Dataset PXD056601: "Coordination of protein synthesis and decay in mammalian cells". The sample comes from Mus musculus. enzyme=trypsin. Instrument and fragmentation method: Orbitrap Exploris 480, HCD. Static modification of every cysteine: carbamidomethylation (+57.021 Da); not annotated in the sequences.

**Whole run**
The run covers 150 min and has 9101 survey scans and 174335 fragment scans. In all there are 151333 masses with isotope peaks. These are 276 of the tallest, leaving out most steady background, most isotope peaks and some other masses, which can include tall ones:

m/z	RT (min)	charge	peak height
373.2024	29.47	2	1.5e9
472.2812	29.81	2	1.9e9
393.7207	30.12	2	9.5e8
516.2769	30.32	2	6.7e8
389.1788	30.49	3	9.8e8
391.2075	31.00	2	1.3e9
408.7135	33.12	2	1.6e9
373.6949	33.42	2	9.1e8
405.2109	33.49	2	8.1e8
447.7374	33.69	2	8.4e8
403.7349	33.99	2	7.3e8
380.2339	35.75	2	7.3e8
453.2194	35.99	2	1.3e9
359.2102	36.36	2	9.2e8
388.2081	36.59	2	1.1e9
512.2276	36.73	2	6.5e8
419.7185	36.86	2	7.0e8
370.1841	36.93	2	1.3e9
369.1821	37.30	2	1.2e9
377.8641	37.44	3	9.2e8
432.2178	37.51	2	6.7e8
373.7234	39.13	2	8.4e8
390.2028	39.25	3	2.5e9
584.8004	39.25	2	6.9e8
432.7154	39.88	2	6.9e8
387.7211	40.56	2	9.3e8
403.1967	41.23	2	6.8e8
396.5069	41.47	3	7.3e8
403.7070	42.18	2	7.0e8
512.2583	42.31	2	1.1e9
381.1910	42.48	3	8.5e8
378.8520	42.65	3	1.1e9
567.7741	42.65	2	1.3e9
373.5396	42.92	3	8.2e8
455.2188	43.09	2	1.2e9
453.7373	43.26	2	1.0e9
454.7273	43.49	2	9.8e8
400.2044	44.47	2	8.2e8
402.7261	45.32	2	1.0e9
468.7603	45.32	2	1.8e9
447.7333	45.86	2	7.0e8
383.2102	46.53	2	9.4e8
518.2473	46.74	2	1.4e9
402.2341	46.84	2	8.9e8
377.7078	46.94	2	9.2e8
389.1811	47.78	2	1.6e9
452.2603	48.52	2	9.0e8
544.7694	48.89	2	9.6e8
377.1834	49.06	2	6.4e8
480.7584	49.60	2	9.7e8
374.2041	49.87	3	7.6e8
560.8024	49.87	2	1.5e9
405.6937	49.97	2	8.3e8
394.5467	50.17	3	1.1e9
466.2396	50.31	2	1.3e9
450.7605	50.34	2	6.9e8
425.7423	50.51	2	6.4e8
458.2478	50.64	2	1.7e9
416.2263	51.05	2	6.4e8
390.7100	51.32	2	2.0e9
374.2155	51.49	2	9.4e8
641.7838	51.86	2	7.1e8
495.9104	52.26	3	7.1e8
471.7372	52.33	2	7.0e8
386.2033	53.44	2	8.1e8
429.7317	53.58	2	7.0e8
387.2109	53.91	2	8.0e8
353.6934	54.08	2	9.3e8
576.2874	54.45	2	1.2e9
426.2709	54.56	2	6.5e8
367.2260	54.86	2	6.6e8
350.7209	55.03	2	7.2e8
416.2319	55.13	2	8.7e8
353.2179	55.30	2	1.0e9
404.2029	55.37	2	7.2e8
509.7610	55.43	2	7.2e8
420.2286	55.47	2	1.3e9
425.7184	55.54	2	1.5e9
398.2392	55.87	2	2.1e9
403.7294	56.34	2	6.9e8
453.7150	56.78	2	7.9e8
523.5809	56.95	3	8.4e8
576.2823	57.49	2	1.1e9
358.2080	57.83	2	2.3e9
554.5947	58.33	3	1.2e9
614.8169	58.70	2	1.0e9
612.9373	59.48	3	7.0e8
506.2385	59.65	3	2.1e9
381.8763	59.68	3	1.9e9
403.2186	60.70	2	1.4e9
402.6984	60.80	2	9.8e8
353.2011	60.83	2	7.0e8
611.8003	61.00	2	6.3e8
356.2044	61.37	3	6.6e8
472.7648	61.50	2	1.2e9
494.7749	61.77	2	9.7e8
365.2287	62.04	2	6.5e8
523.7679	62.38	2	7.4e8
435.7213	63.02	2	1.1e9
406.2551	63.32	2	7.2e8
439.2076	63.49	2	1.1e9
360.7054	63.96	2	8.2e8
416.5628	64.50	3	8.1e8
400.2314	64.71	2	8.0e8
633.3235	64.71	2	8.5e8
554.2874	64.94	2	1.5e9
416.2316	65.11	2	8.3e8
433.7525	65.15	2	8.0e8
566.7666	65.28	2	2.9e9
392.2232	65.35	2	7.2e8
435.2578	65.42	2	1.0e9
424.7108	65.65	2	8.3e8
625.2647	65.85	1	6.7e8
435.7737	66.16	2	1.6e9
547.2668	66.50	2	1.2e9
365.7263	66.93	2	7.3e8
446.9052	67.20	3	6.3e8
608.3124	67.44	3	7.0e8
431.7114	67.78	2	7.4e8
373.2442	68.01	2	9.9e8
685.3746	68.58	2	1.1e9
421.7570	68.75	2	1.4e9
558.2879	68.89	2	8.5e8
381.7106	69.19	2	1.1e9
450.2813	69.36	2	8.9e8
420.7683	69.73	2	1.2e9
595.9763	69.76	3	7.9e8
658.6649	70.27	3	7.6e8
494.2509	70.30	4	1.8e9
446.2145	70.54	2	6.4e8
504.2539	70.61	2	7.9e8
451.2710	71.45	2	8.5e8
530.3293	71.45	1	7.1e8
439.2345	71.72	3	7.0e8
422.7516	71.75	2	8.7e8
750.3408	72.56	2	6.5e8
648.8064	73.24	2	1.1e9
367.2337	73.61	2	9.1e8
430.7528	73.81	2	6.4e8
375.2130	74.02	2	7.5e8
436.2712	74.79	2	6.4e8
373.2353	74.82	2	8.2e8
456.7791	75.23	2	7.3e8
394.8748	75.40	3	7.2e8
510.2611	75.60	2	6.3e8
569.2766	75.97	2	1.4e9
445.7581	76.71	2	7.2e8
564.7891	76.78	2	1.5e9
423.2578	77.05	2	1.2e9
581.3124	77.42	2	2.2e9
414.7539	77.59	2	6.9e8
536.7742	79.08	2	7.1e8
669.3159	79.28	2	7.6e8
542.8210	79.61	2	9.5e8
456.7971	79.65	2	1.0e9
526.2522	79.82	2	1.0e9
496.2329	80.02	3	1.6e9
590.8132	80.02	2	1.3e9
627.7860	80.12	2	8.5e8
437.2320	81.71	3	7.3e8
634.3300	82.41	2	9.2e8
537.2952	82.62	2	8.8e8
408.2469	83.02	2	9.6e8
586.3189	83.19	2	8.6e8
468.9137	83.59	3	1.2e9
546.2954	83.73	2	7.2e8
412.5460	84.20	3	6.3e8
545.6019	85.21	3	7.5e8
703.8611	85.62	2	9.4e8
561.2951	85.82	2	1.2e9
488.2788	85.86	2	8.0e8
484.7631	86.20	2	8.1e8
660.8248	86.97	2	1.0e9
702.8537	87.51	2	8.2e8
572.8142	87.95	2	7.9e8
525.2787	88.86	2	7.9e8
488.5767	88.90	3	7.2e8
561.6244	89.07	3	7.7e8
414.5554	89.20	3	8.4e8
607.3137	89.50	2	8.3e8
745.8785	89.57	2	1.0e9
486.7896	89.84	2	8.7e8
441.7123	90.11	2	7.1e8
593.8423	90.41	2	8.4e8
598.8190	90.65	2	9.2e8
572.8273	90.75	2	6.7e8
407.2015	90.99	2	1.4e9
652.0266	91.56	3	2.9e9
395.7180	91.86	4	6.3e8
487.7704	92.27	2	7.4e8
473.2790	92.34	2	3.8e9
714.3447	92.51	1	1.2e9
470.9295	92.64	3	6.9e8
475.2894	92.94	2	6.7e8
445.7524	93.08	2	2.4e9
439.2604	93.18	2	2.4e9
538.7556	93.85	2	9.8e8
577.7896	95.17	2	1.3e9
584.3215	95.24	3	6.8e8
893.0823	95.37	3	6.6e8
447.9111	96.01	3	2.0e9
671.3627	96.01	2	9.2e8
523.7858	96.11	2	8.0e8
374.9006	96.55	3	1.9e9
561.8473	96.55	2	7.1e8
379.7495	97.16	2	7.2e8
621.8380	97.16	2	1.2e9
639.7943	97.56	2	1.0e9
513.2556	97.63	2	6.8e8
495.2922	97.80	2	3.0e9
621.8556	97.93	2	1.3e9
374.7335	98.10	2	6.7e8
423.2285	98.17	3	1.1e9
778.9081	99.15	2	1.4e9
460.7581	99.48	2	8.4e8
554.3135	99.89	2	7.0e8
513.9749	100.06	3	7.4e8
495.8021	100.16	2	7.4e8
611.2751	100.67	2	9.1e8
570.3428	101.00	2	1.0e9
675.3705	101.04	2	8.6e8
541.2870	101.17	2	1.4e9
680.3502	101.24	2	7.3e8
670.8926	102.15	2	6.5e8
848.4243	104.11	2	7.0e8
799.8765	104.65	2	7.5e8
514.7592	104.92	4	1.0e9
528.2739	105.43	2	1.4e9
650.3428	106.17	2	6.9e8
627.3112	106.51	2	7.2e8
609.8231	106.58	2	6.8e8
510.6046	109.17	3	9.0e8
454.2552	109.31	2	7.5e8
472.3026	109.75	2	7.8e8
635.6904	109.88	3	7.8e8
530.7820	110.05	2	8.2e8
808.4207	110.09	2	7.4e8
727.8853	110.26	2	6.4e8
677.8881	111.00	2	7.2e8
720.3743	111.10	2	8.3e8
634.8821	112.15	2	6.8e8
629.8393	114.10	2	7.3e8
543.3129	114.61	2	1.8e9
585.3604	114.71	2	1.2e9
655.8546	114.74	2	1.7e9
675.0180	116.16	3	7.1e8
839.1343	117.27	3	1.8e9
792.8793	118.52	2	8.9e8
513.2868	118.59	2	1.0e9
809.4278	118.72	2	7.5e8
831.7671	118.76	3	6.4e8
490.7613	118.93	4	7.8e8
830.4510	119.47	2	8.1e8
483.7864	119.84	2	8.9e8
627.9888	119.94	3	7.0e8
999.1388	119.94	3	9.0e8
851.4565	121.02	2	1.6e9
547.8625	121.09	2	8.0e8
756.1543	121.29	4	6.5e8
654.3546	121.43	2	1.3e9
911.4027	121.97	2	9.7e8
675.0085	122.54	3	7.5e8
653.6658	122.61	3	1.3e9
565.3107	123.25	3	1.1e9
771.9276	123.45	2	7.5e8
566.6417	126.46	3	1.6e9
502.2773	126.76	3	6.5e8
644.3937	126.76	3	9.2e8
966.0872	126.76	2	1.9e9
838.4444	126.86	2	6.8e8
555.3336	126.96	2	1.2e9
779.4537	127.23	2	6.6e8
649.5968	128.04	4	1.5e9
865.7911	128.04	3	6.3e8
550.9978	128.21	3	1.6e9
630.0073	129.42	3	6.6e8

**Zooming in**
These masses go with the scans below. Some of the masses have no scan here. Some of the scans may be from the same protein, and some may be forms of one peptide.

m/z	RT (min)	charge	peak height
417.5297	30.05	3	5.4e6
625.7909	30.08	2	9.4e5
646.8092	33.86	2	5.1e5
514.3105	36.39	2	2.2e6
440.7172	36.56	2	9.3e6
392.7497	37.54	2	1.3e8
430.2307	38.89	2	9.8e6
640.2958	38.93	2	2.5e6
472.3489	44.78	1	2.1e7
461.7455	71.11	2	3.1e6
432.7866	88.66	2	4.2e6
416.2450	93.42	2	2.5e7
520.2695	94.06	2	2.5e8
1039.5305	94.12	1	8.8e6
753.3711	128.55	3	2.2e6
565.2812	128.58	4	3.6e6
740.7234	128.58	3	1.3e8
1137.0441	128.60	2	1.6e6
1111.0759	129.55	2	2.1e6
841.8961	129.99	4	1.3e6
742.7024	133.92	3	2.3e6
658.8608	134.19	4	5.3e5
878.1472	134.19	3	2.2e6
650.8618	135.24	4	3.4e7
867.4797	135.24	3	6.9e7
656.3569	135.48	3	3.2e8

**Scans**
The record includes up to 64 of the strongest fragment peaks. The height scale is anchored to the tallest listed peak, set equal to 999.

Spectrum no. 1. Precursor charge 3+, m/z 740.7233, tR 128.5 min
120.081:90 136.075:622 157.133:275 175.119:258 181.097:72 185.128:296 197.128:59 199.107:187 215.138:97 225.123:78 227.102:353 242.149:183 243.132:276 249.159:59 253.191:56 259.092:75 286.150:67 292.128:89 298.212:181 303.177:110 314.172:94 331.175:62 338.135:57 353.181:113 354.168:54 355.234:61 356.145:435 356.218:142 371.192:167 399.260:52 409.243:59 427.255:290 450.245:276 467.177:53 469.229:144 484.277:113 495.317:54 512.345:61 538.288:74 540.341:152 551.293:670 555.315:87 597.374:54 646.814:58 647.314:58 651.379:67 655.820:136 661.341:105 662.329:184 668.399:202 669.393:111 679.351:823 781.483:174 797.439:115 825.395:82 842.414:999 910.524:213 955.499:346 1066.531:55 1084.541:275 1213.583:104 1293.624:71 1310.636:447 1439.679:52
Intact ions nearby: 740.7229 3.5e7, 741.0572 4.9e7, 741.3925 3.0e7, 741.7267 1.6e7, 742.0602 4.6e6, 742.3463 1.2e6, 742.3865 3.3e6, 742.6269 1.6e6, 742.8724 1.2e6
Explained peaks:
mz,ion
120.08,imm. F
136.08,imm. Y
157.13,a2+
175.12,y1+
185.13,b2+
199.11,int. EP-CO
215.14,int. LE-CO
225.12,int. LE-H2O
227.10,int. EP
242.15,int. LQ
243.13,int. LE
259.09,int. EE
286.15,y2-NH3+
292.13,int. YQ
298.21,b3+
303.18,y2+
331.18,y5-H2O++
338.14,int. EPE-H2O
353.18,int. ELQ-H2O
355.23,int. LQL
356.15,int. EPE
356.22,int. LLE
371.19,int. ELQ
399.26,a4+
409.24,b4-H2O+
427.26,b4+
450.25,y3+
469.23,int. LEPE
484.28,int. LELQ
512.35,a5+
540.34,b5+
551.29,y4+
646.81,y10-H2O++
647.31,y10-NH3++
655.82,y10++
661.34,y5-H2O+
662.33,y5-NH3+
668.40,b6+
679.35,y5+
781.48,b7+
825.40,y6-NH3+
842.41,y6+
910.52,b8+
955.50,y7+
1066.53,y8-H2O+
1084.54,y8+
1213.58,y9+
1310.64,y10+
1439.68,y11+
Proposed peptide: ALLELQLEPEELYQTFQR (toss-up, 50%) or ALLELQLEPEEIYQTFQR (toss-up, 50%)

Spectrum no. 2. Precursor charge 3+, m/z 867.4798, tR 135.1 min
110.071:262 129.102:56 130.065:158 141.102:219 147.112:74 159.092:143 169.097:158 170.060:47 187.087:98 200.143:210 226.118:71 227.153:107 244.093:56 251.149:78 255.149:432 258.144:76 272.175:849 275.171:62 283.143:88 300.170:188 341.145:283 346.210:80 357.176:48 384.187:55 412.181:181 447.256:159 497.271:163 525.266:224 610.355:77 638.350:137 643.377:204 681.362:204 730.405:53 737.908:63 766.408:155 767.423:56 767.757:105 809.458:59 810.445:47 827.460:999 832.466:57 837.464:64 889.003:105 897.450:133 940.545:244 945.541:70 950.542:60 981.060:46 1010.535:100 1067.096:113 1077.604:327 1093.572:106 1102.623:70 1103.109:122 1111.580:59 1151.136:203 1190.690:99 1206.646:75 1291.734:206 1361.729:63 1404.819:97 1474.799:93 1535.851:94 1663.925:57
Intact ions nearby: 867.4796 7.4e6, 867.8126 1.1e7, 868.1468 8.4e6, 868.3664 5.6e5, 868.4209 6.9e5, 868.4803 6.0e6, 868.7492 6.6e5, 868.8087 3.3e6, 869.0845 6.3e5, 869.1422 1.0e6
Explained peaks:
mz,ion
110.07,imm. H
129.10,y1-H2O+
141.10,int. PA-CO
147.11,y1+
159.09,imm. W
169.10,int. PA
226.12,int. PAG
244.09,int. AGD
251.15,int. IH
258.14,y2-NH3+
272.18,a2+
275.17,y2+
300.17,b2+
341.15,int. PAGD
346.21,y3+
357.18,int. GDAL
412.18,int. PAGDA
447.26,y4+
497.27,int. PVTAQ
525.27,int. PAGDAL
643.38,y6+
730.41,y7+
767.76,y22+++
809.46,y8-H2O+
827.46,y8+
832.47,y15++
889.00,y16++
940.55,y9+
945.54,y17++
981.06,y18++
1067.10,y20++
1077.60,y10+
1151.14,y22++
1190.69,y11+
1291.73,y12+
1404.82,y13+
1535.85,y14+
1663.93,y15+
Proposed peptide: WLPAGDALLQMITIHLPSPVTAQK (near certain, 99%)

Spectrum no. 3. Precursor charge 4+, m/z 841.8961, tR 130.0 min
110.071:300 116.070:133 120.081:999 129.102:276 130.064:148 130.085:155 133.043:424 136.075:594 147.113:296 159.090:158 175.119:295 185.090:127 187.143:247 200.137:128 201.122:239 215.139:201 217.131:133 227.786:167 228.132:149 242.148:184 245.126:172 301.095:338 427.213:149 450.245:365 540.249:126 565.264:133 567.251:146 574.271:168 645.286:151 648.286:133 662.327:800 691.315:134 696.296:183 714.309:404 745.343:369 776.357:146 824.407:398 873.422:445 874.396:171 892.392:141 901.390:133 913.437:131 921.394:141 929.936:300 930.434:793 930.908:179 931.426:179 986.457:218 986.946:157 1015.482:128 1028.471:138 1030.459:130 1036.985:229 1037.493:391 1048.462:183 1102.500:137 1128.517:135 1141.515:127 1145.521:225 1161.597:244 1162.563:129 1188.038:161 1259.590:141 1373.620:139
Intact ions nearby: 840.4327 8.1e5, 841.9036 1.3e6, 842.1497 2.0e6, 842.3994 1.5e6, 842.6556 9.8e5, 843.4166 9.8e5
Explained peaks:
mz,ion
110.07,imm. H
120.08,imm. F
133.04,imm. C(cam)
175.12,y1+
185.09,int. PS
187.14,int. TI-CO
201.12,int. SL
215.14,int. TI
301.10,b3-H2O+
427.21,int. PSLE
450.25,y3+
565.26,y4+
645.29,y5-NH3+
662.33,y5+
776.36,y6+
873.42,y7+
892.39,b8+
901.39,y16++
921.39,y17-NH3++
929.94,y17++
930.43,y8+
986.46,y18++
1028.47,y19-NH3++
1030.46,b10-H2O+
1036.99,y19++
1037.49,y19++ iso1
1048.46,b10+
1102.50,y20++
1128.52,y10-NH3+
1145.52,y10+
1373.62,y12+
Proposed peptide: ASCPSLEFVGLMTIGSFGHDLSQGPNPDFQR (near certain, 99%)

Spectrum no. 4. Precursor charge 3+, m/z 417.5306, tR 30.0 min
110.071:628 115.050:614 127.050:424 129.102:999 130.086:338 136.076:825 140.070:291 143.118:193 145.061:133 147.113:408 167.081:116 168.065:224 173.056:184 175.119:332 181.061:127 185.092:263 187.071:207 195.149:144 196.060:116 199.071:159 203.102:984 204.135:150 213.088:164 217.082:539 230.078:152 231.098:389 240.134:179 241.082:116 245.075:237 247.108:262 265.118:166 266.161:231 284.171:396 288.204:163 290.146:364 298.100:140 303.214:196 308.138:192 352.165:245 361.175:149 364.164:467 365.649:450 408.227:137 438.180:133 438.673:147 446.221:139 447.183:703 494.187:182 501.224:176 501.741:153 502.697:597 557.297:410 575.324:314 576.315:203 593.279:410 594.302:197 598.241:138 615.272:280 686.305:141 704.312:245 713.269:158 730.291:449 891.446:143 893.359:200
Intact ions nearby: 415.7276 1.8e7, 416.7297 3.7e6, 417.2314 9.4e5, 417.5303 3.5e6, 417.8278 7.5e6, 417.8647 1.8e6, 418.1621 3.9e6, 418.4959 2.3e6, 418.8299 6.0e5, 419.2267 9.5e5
Explained peaks:
mz,ion
110.07,imm. H
129.10,y1-H2O+
130.09,y1-NH3+
147.11,y1+
203.10,a2+
213.09,b2-H2O+
231.10,b2+
266.16,y2-H2O+
284.17,y2+
352.17,y6-H2O++
361.18,y6++
446.22,y8++
501.74,y9-H2O++
593.28,y5+
704.31,y6-NH3+
891.45,y8+
Proposed peptide: TEEGLQGHDHK (near certain, 99%)
Further peaks fit a co-eluting peptide: GGDEYDNHCGK (3+, m/z 417.83): b2+ 115.05, y2+ 204.14, b3+ 230.08, y3+ 364.16, y4+ 501.22, y5+ 615.27, y6+ 730.29, y7+ 893.36

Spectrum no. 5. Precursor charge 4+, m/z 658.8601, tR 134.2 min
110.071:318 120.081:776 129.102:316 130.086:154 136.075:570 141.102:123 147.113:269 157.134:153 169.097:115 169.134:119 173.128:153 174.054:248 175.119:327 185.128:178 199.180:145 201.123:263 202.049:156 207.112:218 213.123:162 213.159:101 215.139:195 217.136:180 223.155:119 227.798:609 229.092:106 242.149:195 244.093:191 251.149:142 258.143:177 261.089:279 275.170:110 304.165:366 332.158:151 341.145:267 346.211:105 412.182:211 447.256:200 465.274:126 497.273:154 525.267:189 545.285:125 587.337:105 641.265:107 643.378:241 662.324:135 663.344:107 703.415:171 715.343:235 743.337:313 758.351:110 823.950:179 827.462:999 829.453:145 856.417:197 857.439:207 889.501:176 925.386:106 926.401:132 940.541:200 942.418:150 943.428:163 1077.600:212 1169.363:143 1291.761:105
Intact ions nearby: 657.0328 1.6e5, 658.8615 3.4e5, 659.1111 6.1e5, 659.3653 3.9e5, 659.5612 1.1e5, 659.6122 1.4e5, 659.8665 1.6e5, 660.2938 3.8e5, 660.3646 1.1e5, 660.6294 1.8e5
Compared with scan 2, the neutral mass is about 31.99 Da heavier. Shared peaks include that scan's y2+, y3+, y4+, y6+, y8+, y9+, y10+ and y12+. Moved by the same mass: scan 2's b2+ to 332.16.
Explained peaks:
mz,ion
110.07,imm. H
129.10,y1-H2O+
130.09,y1-NH3+
147.11,y1+
244.09,int. AGD
258.14,y2-NH3+
275.17,y2+
304.17,a2+
332.16,b2+
341.15,int. PAGD
346.21,y3+
412.18,int. PAGDA
447.26,y4+
497.27,int. PVTAQ
525.27,int. PAGDAL
587.34,y11-NH3++
643.38,y6+
715.34,a7+
743.34,b7+
823.95,y15-NH3++
827.46,y8+
856.42,b8+
940.54,y9+
1077.60,y10+
1291.76,y12+
Proposed peptide: W[Dioxidation]LPAGDALLQMITIHLPSPVTAQK (very likely, 90%)

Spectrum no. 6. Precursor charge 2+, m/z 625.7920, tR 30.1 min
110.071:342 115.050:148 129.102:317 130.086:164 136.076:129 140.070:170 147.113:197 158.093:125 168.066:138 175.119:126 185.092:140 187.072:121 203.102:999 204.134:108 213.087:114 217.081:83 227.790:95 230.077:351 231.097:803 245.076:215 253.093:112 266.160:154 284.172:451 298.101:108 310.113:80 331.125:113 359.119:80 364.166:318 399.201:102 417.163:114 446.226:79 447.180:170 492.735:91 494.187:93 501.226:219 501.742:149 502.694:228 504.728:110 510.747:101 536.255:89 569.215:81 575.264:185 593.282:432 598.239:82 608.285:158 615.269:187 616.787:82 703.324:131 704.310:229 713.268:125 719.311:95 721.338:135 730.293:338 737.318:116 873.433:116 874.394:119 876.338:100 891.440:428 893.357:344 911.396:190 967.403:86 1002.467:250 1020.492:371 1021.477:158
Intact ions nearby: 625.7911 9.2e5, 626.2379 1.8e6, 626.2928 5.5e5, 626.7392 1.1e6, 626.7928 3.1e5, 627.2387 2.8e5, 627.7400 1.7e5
The same neutral mass as scan 4, at another charge and at about the same time. The peaks in common include that scan's b2+, y1+, y2+, y5+, y8+ and y8++.
Explained peaks:
mz,ion
110.07,imm. H
129.10,y1-H2O+
130.09,y1-NH3+
147.11,y1+
187.07,int. EG
203.10,a2+
213.09,b2-H2O+
231.10,b2+
253.09,int. HD
266.16,y2-H2O+
284.17,y2+
310.11,int. GHD
399.20,y3+
417.16,b4+
446.23,y8++
501.74,y9-H2O++
510.75,y9++
536.26,y4+
575.26,y10++
593.28,y5+
616.79,precursor-H2O++
703.32,y6-H2O+
704.31,y6-NH3+
721.34,y6+
873.43,y8-H2O+
891.44,y8+
967.40,b9+
1002.47,y9-H2O+
1020.49,y9+
Proposed peptide: TEEGLQGHDHK (near certain, 99%)
Further peaks fit a co-eluting peptide: GGDEYDNHCGK (2+, m/z 626.24): b2+ 115.05, y2+ 204.13, b3+ 230.08, b4+ 359.12, y3+ 364.17, y4+ 501.23, y5+ 615.27, y6+ 730.29, y7+ 893.36

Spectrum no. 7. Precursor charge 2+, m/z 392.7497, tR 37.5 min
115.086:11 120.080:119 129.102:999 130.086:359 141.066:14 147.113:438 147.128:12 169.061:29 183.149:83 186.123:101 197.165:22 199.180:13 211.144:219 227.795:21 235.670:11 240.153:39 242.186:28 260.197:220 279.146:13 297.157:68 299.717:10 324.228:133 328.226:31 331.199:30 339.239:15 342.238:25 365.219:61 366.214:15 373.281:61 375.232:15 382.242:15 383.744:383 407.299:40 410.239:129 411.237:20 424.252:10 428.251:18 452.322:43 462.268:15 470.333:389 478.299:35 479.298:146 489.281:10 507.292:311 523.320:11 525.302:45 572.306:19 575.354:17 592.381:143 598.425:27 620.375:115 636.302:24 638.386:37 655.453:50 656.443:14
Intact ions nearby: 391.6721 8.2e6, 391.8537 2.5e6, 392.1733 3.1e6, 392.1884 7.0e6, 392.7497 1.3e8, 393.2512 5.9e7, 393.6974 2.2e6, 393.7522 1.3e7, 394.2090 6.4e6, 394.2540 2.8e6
Explained peaks:
mz,ion
129.10,y1-H2O+
130.09,y1-NH3+
147.11,y1+
169.06,b2-H2O+
183.15,int. PL-CO
186.12,int. GK
211.14,int. PL
235.67,y4++
242.19,y2-H2O+
260.20,y2+
297.16,b3-H2O+
299.72,y5++
324.23,int. PLL
328.23,y6++
339.24,int. KPL
373.28,y3+
383.74,precursor-H2O++
452.32,y4-H2O+
470.33,y4+
507.29,b5-H2O+
525.30,b5+
598.43,y5+
620.38,b6-H2O+
638.39,b6+
655.45,y6+
Proposed peptide: EGKPLLK (near certain, 99%)

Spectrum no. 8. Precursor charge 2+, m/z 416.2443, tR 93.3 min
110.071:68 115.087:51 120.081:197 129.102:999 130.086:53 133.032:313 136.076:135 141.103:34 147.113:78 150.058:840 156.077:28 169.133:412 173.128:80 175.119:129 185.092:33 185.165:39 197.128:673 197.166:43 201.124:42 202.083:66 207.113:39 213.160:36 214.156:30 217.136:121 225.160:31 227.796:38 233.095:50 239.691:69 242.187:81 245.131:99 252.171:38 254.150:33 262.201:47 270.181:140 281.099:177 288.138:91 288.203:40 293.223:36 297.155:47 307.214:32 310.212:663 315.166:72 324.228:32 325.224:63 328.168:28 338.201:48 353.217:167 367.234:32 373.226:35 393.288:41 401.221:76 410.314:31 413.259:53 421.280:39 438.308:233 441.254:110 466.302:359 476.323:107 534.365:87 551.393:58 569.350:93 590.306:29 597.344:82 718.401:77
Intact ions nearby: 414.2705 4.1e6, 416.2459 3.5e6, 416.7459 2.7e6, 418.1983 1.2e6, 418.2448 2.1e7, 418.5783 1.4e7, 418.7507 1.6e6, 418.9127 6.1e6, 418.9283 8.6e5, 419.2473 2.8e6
Explained peaks:
mz,ion
150.06,y1+
225.16,b2-NH3+
242.19,b2+
281.10,y2+
310.21,int. PVL
325.22,int. KPV
410.31,a4+
421.28,b4-NH3+
438.31,b4+
441.25,int. PVLM
534.37,b5-NH3+
551.39,b5+
590.31,y5+
718.40,y6+
Proposed peptide: IKPVLMM (very likely, 95%)

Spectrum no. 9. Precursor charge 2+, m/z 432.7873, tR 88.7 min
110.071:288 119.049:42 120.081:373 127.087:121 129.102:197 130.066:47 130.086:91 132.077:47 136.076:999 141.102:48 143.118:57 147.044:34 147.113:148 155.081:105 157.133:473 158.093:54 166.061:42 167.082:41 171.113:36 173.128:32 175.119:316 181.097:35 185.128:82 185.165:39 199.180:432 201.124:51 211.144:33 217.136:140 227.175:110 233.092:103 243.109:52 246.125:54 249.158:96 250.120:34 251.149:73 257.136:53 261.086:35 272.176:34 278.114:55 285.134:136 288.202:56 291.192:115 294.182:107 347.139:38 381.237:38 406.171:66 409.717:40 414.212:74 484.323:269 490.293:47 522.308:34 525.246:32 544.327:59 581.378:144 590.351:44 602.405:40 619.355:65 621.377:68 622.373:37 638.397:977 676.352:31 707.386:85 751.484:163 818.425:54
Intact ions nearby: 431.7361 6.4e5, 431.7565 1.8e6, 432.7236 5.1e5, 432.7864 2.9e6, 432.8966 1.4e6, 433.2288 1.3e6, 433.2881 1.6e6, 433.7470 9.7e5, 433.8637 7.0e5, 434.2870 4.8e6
Explained peaks:
mz,ion
158.09,y1-NH3+
175.12,y1+
199.18,a2+
227.18,b2+
291.19,y5++
484.32,y4+
581.38,y5+
621.38,y6-NH3+
638.40,y6+
751.48,y7+
Proposed peptide: LLGPPLVR (near certain, 99%)

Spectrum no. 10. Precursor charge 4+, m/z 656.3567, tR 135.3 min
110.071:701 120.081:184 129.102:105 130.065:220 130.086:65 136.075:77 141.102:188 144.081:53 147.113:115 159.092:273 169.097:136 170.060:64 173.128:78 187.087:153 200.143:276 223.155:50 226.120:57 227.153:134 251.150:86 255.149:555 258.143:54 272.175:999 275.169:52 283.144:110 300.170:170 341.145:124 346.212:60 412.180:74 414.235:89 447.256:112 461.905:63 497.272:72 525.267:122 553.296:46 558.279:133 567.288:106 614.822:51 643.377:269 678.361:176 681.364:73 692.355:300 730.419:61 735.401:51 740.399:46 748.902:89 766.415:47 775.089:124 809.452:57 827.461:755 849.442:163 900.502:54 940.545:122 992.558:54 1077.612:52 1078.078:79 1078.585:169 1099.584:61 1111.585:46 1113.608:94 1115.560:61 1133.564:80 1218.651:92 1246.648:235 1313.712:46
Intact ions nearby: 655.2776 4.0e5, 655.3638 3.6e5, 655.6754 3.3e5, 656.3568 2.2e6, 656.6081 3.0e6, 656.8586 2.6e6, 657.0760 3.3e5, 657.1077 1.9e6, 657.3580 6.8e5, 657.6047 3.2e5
Relative to scan 2, the neutral mass is about 21.98 Da heavier. Shared peaks include that scan's y2+, y3+, y4+, y6+, y7+, y8+, y9+ and y10+. Shifted by that mass, divided by the ion's charge: scan 2's y20++ to 1078.08, y22+++ to 775.09.
Explained peaks:
mz,ion
110.07,imm. H
129.10,y1-H2O+
130.09,y1-NH3+
141.10,int. PA-CO
147.11,y1+
159.09,imm. W
169.10,int. PA
223.16,int. IH-CO
226.12,int. PAG
251.15,int. IH
258.14,y2-NH3+
272.18,a2+
275.17,y2+
300.17,b2+
346.21,y3+
414.24,y8++
447.26,y4+
497.27,int. PVTAQ
553.30,int. PSPVTA
643.38,y6+
730.42,y7+
775.09,y22+++
809.45,y8-H2O+
827.46,y8+
940.55,y9+
1077.61,y10+
1078.08,y20++
1078.59,y20++ iso1
1113.61,y21++
1218.65,y23++
Proposed peptide: WLPAGDALLQMITIHLPSPVTAQK, carrying a sodium ion in place of a proton (+21.982 Da) at an undetermined site (very likely, 90%)

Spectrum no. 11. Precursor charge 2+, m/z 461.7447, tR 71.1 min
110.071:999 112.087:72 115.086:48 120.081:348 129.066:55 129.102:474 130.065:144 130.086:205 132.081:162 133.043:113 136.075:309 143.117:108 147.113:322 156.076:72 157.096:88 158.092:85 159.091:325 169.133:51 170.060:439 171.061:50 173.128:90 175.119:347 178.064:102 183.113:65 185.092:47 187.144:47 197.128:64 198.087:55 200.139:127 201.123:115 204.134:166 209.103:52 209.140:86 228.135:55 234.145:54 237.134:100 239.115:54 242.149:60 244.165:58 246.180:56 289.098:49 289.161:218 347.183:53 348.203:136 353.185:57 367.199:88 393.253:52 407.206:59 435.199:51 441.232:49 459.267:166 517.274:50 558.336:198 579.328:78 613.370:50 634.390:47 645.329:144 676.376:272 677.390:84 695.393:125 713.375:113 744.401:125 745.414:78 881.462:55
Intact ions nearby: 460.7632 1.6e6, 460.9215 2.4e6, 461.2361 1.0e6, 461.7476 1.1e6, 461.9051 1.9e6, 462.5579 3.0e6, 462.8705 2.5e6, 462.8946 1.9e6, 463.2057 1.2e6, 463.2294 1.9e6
Explained peaks:
mz,ion
120.08,imm. F
129.10,y1-H2O+
130.09,y1-NH3+
133.04,a1+
147.11,y1+
246.18,y2+
289.10,b2+
393.25,y3+
634.39,y5+
745.41,y6-NH3+
Proposed peptide: CQLQFVK (likely, 70%)

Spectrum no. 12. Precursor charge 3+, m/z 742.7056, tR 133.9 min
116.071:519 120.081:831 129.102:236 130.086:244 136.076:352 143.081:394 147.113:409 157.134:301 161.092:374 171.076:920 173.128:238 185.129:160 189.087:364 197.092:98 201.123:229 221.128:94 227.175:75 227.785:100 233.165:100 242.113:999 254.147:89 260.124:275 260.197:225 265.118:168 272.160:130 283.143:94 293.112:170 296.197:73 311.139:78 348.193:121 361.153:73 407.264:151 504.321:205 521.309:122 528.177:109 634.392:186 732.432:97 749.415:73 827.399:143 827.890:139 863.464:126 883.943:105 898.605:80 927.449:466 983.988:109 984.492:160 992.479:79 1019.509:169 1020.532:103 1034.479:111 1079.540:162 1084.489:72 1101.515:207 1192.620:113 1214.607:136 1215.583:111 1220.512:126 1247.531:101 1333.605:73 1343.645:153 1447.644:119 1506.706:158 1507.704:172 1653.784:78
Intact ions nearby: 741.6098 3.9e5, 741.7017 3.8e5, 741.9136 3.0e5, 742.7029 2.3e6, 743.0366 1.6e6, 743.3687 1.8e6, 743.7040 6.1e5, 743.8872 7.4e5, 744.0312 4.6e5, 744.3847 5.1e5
Explained peaks:
mz,ion
120.08,imm. F
129.10,y1-H2O+
130.09,y1-NH3+
136.08,imm. Y
147.11,y1+
157.13,int. AI-CO
161.09,a2+
171.08,b2-H2O+
173.13,int. IS-CO
185.13,int. AI
189.09,b2+
201.12,int. IS
242.11,b3-H2O+
254.15,int. AIS-H2O
260.12,b3+
260.20,y2+
265.12,int. YE-CO
272.16,int. AIS
283.14,int. FY-CO
293.11,int. YE
311.14,int. FY
348.19,int. SLF
407.26,y3+
521.31,y4+
634.39,y5+
749.42,y6+
827.40,y13++
863.46,y7+
883.94,y14++
927.45,y15++
983.99,y16++
984.49,y16++ iso1
1019.51,y17++
1084.49,y9-NH3+
1101.52,y9+
1214.61,y10+
1343.65,y11+
1506.71,y12+
1507.70,y12+ iso1
1653.78,y13+
Proposed peptide: STAISLFYELSENDLNFIK with a sodium ion in place of a proton (+21.982 Da); the site is not settled (very likely, 90%)

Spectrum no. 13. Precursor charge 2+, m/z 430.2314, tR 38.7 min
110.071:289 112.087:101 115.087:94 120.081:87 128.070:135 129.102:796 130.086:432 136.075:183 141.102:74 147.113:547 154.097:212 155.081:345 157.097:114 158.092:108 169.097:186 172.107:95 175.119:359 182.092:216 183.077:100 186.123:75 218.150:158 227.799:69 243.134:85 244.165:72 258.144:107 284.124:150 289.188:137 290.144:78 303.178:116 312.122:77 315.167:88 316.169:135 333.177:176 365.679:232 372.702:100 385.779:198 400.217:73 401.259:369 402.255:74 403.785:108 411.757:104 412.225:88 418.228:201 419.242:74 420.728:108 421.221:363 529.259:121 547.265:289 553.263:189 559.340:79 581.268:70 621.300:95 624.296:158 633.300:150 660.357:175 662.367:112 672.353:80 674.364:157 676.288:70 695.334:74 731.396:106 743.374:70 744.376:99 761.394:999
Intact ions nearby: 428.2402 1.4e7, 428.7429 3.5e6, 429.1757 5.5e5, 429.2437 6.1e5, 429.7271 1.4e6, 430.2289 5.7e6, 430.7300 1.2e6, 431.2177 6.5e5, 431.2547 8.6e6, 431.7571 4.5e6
Explained peaks:
mz,ion
129.10,y1-H2O+
130.09,y1-NH3+
147.11,y1+
172.11,a2+
182.09,b2-H2O+
183.08,b2-NH3+
218.15,y2+
289.19,y3+
400.22,y4-H2O+
418.23,y4+
421.22,precursor-H2O++
529.26,y5-H2O+
547.27,y5+
553.26,b5-H2O+
624.30,b6-H2O+
660.36,y6+
695.33,b7-H2O+
731.40,y7+
Proposed peptide: QALEEAAK (near certain, 99%)

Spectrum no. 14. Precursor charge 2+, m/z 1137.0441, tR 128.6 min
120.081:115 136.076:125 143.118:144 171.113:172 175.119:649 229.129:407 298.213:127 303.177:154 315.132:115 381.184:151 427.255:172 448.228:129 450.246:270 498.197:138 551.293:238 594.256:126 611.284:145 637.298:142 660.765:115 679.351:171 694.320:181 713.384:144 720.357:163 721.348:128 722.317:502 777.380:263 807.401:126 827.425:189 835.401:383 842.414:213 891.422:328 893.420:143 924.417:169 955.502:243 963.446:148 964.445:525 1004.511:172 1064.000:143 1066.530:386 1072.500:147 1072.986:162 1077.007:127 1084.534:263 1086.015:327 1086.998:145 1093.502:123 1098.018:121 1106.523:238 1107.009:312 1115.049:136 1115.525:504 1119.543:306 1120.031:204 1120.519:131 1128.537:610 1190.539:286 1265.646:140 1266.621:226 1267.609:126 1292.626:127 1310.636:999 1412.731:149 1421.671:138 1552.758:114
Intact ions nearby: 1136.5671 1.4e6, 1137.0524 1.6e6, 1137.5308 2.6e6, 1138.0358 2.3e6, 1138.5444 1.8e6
Explained peaks:
mz,ion
120.08,imm. F
136.08,imm. Y
175.12,y1+
298.21,b3+
303.18,y2+
450.25,y3+
551.29,y4+
679.35,y5+
842.41,y6+
955.50,y7+
1066.53,y8-H2O+
1084.53,y8+
1292.63,y10-H2O+
1310.64,y10+
1421.67,y11-H2O+
1552.76,y12+
Proposed peptide: ALLELQLEPEELYQTFQR with an iron(III) ion in place of three protons (+52.911 Da); the site is not settled (toss-up, 45%) or ALLELQLEPEEIYQTFQR with an iron(III) ion in place of three protons (+52.911 Da) (unlocalised) (toss-up, 45%)

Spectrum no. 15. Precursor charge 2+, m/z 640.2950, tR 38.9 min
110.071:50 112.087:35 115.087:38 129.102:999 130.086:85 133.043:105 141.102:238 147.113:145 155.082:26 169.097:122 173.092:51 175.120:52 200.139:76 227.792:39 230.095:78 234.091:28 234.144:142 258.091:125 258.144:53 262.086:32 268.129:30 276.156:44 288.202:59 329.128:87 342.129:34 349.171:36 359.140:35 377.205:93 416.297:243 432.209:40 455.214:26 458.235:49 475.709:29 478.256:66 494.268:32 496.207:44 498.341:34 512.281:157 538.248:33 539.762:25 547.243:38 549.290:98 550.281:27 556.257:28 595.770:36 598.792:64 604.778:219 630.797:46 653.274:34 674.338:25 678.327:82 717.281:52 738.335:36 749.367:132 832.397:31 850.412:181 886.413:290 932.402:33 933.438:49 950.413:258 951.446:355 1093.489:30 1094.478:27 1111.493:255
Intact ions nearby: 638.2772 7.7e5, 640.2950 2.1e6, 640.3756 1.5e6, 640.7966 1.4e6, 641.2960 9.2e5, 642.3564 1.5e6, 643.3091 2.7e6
Explained peaks:
mz,ion
129.10,y1-H2O+
130.09,y1-NH3+
133.04,imm. C(cam)
141.10,a2+
147.11,y1+
155.08,int. TA-H2O
169.10,b2+
173.09,int. TA
230.10,int. PC-CO
234.09,int. CT-CO
258.09,int. PC
258.14,y2-H2O+
262.09,int. CT
276.16,y2+
329.13,b3+
359.14,int. PCT
377.21,y3+
478.26,y4+
547.24,y10-H2O++
549.29,y5+
556.26,y10++
595.77,y11-H2O++
604.78,y11++
678.33,y6+
749.37,y7+
832.40,y8-H2O+
850.41,y8+
933.44,y9-H2O+
951.45,y9+
1093.49,y10-H2O+
1094.48,y10-NH3+
1111.49,y10+
Proposed peptide: APCTTAEATTEK (near certain, 99%)

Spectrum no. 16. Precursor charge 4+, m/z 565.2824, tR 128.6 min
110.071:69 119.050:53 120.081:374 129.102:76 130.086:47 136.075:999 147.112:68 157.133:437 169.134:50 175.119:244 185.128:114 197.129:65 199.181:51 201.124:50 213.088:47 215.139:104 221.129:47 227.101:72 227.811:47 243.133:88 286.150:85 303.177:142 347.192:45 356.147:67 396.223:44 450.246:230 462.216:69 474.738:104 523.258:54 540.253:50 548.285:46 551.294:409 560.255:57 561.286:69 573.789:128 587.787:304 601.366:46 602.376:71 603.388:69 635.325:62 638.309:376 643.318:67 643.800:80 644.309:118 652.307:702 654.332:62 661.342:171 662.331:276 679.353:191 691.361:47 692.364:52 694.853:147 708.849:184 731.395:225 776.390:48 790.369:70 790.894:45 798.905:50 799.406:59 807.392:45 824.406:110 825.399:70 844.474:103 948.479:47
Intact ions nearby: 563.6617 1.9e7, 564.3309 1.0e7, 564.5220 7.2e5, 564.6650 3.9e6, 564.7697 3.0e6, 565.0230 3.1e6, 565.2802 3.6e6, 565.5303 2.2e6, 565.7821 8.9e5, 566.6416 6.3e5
Explained peaks:
mz,ion
120.08,imm. F
136.08,imm. Y
157.13,a2+
175.12,y1+
185.13,b2+
215.14,int. LE-CO
227.10,int. EP
243.13,int. LE
286.15,y2-NH3+
303.18,y2+
356.15,int. EPE
450.25,y3+
551.29,y4+
661.34,y5-H2O+
662.33,y5-NH3+
679.35,y5+
824.41,y6-H2O+
948.48,b8+
Proposed peptide: ALLELQLEPEELYQTFQR with a potassium ion in place of a proton (+37.956 Da) (unlocalised) (long shot, 20%) or ALLELQLEPEEIYQTFQR + a potassium ion in place of a proton (+37.956 Da) (site open) (long shot, 20%)

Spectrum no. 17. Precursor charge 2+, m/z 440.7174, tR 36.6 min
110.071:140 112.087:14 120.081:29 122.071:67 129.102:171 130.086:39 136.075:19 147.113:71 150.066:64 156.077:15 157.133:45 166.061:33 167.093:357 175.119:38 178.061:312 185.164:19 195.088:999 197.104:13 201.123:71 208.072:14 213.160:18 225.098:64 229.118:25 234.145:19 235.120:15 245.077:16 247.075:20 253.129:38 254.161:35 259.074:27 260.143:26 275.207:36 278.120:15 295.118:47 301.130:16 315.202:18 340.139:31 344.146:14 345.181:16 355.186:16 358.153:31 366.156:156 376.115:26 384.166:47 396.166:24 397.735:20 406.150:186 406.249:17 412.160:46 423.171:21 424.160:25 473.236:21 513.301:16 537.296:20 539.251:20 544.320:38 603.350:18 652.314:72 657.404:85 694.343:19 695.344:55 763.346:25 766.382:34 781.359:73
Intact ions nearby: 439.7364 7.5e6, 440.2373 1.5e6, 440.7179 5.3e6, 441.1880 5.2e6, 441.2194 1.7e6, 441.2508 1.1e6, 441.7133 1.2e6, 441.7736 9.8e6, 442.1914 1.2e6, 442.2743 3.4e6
Explained peaks:
mz,ion
129.10,y1-H2O+
130.09,y1-NH3+
147.11,y1+
201.12,a2+
229.12,b2+
275.21,y2+
344.15,b3+
406.25,y3+
537.30,y4+
652.31,y5+
763.35,y6-H2O+
781.36,y6+
Proposed peptide: VEDMMKK (very likely, 90%)

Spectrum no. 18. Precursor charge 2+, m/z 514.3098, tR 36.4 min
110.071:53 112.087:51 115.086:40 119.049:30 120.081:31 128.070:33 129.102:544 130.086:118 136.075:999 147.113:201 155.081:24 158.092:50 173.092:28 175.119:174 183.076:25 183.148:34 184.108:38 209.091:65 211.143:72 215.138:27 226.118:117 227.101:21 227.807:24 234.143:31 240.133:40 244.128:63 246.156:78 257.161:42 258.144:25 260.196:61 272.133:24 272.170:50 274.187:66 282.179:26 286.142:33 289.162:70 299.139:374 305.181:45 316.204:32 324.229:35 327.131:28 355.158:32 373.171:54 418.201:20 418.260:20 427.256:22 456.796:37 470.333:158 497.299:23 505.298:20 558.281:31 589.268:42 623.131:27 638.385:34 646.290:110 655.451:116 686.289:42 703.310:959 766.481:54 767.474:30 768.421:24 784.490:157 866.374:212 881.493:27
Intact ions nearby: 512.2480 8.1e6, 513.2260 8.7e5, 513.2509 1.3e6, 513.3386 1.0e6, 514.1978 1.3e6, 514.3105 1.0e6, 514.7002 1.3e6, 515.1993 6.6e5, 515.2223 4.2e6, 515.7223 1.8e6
Relative to scan 7, the neutral mass is about 243.12 Da heavier. Shared peaks include scan 7's y1+, y2+, y4+ and y6+. Moved by the same mass: scan 7's b5+ to 768.42 (b7+ here).
Explained peaks:
mz,ion
129.10,y1-H2O+
130.09,y1-NH3+
147.11,y1+
226.12,b2-H2O+
227.10,b2-NH3+
244.13,b2+
260.20,y2+
324.23,int. PLL
355.16,b3-H2O+
373.17,b3+
456.80,y8++
470.33,y4+
505.30,precursor-H2O++
558.28,b5+
655.45,y6+
766.48,y7-H2O+
767.47,y7-NH3+
768.42,b7+
784.49,y7+
Proposed peptide: DKEGKPLLK (near certain, 99%)
Further peaks fit a co-eluting peptide: YYGGGNEGGR (2+, m/z 515.22): y1+ 175.12, y3+ 289.16, b2+ 327.13, y4+ 418.20, y6+ 589.27, y7+ 646.29, y8+ 703.31, y9+ 866.37

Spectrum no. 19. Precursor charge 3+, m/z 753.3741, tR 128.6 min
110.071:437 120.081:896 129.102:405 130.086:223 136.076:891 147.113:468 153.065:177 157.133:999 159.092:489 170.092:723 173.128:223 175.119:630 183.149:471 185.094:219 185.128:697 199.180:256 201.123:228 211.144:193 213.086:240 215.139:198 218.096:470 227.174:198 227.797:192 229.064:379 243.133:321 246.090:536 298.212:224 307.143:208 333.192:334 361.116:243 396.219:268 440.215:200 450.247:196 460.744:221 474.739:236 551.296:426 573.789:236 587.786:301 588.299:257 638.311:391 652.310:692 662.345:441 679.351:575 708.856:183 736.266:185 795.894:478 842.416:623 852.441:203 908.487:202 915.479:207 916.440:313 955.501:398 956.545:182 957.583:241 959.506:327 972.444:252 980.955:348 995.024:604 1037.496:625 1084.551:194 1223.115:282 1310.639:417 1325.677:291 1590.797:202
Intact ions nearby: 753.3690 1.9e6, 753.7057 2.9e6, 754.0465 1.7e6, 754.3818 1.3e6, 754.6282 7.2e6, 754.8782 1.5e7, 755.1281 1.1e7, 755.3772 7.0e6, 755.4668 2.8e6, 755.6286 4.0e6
Explained peaks:
mz,ion
120.08,imm. F
136.08,imm. Y
157.13,a2+
175.12,y1+
185.13,b2+
298.21,b3+
450.25,y3+
551.30,y4+
679.35,y5+
842.42,y6+
916.44,y14++
955.50,y7+
972.44,y15-NH3++
980.96,y15++
1037.50,y16++
1084.55,y8+
1310.64,y10+
Proposed peptide: ALLELQLEPEELYQTFQR and a potassium ion in place of a proton (+37.956 Da), position not fixed by the fragments (toss-up, 45%) or ALLELQLEPEEIYQTFQR plus a potassium ion in place of a proton (+37.956 Da), site not determined (toss-up, 45%)

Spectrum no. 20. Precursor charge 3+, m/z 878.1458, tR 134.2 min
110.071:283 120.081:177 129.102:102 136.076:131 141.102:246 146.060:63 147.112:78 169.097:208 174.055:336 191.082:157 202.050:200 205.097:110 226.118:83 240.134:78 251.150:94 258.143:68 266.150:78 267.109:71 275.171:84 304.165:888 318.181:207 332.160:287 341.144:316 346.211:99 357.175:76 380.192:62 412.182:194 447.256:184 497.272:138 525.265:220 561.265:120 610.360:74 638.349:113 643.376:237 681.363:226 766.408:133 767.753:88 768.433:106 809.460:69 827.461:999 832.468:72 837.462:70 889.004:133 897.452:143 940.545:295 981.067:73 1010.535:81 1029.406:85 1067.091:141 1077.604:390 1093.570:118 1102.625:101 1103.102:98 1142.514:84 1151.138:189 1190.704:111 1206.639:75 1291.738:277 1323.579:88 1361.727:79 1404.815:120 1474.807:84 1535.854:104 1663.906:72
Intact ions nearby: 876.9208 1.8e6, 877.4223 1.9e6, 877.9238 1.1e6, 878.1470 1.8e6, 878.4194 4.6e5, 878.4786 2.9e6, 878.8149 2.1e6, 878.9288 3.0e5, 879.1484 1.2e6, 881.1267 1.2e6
Same neutral mass as scan 5, at another charge and at about the same time. Shared peaks include scan 5's y2+, y3+, y4+, y6+, y8+, y9+, y10+ and y12+.
Explained peaks:
mz,ion
110.07,imm. H
129.10,y1-H2O+
141.10,int. PA-CO
147.11,y1+
169.10,int. PA
191.08,a1+
226.12,int. PAG
251.15,int. IH
258.14,y2-NH3+
275.17,y2+
304.17,a2+
332.16,b2+
341.14,int. PAGD
346.21,y3+
357.18,int. GDAL
412.18,int. PAGDA
447.26,y4+
497.27,int. PVTAQ
525.27,int. PAGDAL
643.38,y6+
767.75,y22+++
768.43,y14++
809.46,y8-H2O+
827.46,y8+
832.47,y15++
889.00,y16++
940.55,y9+
981.07,y18++
1067.09,y20++
1077.60,y10+
1151.14,y22++
1291.74,y12+
1404.82,y13+
1535.85,y14+
1663.91,y15+
Proposed peptide: W[Dioxidation]LPAGDALLQMITIHLPSPVTAQK (very likely, 90%)

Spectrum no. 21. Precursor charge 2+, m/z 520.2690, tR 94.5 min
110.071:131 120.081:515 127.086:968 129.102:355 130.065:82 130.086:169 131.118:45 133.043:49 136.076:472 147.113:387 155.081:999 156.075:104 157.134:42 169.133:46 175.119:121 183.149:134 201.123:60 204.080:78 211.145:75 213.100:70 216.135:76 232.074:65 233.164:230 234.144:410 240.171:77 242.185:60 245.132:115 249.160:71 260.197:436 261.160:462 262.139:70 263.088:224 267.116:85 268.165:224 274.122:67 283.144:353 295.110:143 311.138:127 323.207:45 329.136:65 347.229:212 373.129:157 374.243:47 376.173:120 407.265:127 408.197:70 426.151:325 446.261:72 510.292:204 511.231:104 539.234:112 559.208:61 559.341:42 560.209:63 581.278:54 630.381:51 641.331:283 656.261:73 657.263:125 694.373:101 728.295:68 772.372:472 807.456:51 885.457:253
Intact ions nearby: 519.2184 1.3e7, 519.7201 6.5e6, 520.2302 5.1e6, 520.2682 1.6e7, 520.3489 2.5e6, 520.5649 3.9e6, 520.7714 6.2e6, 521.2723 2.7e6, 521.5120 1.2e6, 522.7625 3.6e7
Explained peaks:
mz,ion
127.09,a2+
129.10,y1-H2O+
130.09,y1-NH3+
136.08,imm. Y
147.11,y1+
155.08,b2+
183.15,int. PL-CO
201.12,int. IS
211.15,int. PL
216.14,y2-H2O+
234.14,y2+
240.17,a3+
245.13,int. LM
263.09,int. MM
267.12,int. MY-CO
268.17,b3+
295.11,int. MY
347.23,y3+
376.17,int. LMM
408.20,int. MYI
426.15,int. MMY
510.29,y4+
539.23,int. LMMY
641.33,y5+
772.37,y6+
885.46,y7+
Proposed peptide: GPLMMYISK (near certain, 99%)

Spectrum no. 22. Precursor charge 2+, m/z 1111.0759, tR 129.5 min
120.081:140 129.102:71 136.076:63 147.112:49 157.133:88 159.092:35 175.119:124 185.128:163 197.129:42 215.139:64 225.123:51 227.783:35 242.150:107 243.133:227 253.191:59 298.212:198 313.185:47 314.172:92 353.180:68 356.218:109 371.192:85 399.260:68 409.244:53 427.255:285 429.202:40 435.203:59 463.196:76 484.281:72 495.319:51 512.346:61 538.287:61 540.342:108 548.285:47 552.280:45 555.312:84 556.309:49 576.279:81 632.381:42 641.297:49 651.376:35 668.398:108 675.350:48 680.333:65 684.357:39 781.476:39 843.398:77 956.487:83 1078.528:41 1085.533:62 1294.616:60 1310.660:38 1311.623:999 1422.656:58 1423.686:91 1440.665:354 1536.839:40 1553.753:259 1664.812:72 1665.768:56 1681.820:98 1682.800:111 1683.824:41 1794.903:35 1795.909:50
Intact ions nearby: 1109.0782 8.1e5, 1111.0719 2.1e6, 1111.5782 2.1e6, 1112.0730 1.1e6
Explained peaks:
mz,ion
120.08,imm. F
136.08,imm. Y
157.13,a2+
175.12,y1+
185.13,b2+
215.14,int. LE-CO
225.12,int. LE-H2O
242.15,int. LQ
243.13,int. LE
298.21,b3+
353.18,int. ELQ-H2O
356.22,int. LLE
371.19,int. ELQ
399.26,a4+
409.24,b4-H2O+
427.26,b4+
512.35,a5+
540.34,b5+
552.28,y4+
651.38,b6-NH3+
668.40,b6+
680.33,y5+
781.48,b7+
843.40,y6+
956.49,y7+
1085.53,y8+
1294.62,y10-NH3+
1311.62,y10+
1422.66,y11-H2O+
1440.67,y11+
1553.75,y12+
1681.82,y13+
1794.90,y14+
1795.91,y14+ iso1
Proposed peptide: ALLELQLEPEELYQTFQ[Deamidated]R (toss-up, 50%) or ALLELQLEPEEIYQTFQ[Deamidated]R (toss-up, 50%)

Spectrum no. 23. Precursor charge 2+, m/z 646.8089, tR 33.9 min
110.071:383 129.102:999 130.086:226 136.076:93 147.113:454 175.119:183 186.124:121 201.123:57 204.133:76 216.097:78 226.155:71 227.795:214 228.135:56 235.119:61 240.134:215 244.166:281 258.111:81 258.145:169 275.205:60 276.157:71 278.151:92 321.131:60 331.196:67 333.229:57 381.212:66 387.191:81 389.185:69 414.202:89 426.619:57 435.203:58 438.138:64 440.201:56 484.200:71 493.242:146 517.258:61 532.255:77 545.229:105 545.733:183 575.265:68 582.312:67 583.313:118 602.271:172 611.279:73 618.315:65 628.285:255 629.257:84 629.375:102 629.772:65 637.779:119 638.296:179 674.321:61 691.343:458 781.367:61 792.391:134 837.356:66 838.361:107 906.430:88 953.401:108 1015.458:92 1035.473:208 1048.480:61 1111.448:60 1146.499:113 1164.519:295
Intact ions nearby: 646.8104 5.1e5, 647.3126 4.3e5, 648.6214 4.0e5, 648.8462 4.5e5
Explained peaks:
mz,ion
129.10,y1-H2O+
130.09,y1-NH3+
147.11,y1+
240.13,b2-H2O+
258.15,b2+
278.15,y2+
387.19,b3+
389.19,y3-NH3+
435.20,b8-H2O++
484.20,b4-NH3+
493.24,y4+
602.27,b5+
638.30,precursor-NH3++
674.32,y6-NH3+
691.34,y6+
792.39,y7+
906.43,y8+
1015.46,b9+
1035.47,y9+
1146.50,b10+
1164.52,y10+
Proposed peptide: KEENTPTSQMK (near certain, 99%)

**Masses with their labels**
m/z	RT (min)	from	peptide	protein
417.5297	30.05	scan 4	TEEGLQGHDHK	Ndufaf1
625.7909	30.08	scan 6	TEEGLQGHDHK	Ndufaf1
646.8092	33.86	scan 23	KEENTPTSQMK	Tut4
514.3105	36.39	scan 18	DKEGKPLLK	Eef2
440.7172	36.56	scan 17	VEDMMKK	Eef2
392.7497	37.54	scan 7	EGKPLLK	Eef2
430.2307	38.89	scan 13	QALEEAAK	Cdca8
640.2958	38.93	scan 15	APCTTAEATTEK	Tut4
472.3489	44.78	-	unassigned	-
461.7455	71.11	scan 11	CQLQFVK (uncertain)	Mtcl1 (or a close relative), if the peptide is right
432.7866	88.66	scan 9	LLGPPLVR	Tor1aip2
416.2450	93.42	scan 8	IKPVLMM	Eef2
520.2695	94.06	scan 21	GPLMMYISK	Eef2
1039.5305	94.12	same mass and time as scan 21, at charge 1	GPLMMYISK	Eef2
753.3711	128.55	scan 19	ALLELQLEPEELYQTFQR with a potassium ion in place of a proton (+37.956 Da) (unlocalised) (I or L uncertain)	Eef2
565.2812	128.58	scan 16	ALLELQLEPEELYQTFQR plus a potassium ion in place of a proton (+37.956 Da), site not determined (only a guess)	Eef2, if the peptide is right
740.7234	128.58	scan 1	ALLELQLEPEELYQTFQR (I or L uncertain)	Eef2
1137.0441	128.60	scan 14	ALLELQLEPEELYQTFQR plus an iron(III) ion in place of three protons (+52.911 Da), site not determined (I or L uncertain)	Eef2
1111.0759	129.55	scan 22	ALLELQLEPEELYQTFQ[Deamidated]R (I or L uncertain)	Eef2
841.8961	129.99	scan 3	ASCPSLEFVGLMTIGSFGHDLSQGPNPDFQR	Plpbp
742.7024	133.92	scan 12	STAISLFYELSENDLNFIK with a sodium ion in place of a proton (+21.982 Da) (unlocalised)	Eef2
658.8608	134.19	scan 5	W[Dioxidation]LPAGDALLQMITIHLPSPVTAQK	Eef2
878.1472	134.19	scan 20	W[Dioxidation]LPAGDALLQMITIHLPSPVTAQK	Eef2
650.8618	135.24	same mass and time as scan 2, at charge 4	WLPAGDALLQMITIHLPSPVTAQK	Eef2
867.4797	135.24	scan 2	WLPAGDALLQMITIHLPSPVTAQK	Eef2
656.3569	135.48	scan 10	WLPAGDALLQMITIHLPSPVTAQK and a sodium ion in place of a proton (+21.982 Da), position not fixed by the fragments	Eef2

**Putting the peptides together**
- Scans 1, 2, 5, 7, 8, 10, 12, 14, 17, 18, 19, 20, 21 and 22: 8 peptides of Elongation factor 2 (Eef2, P58252). These scans cover residues 72-90, 151-157, 163-180, 253-259, 329-337, 343-366 and 392-400 of its 858 residues. Scan 16 may belong here too.
- Scans 15 and 23: 2 peptides of Terminal uridylyltransferase 4 (Tut4, B2RX14). These scans cover residues 141-152 and 159-169 of its 1644 residues.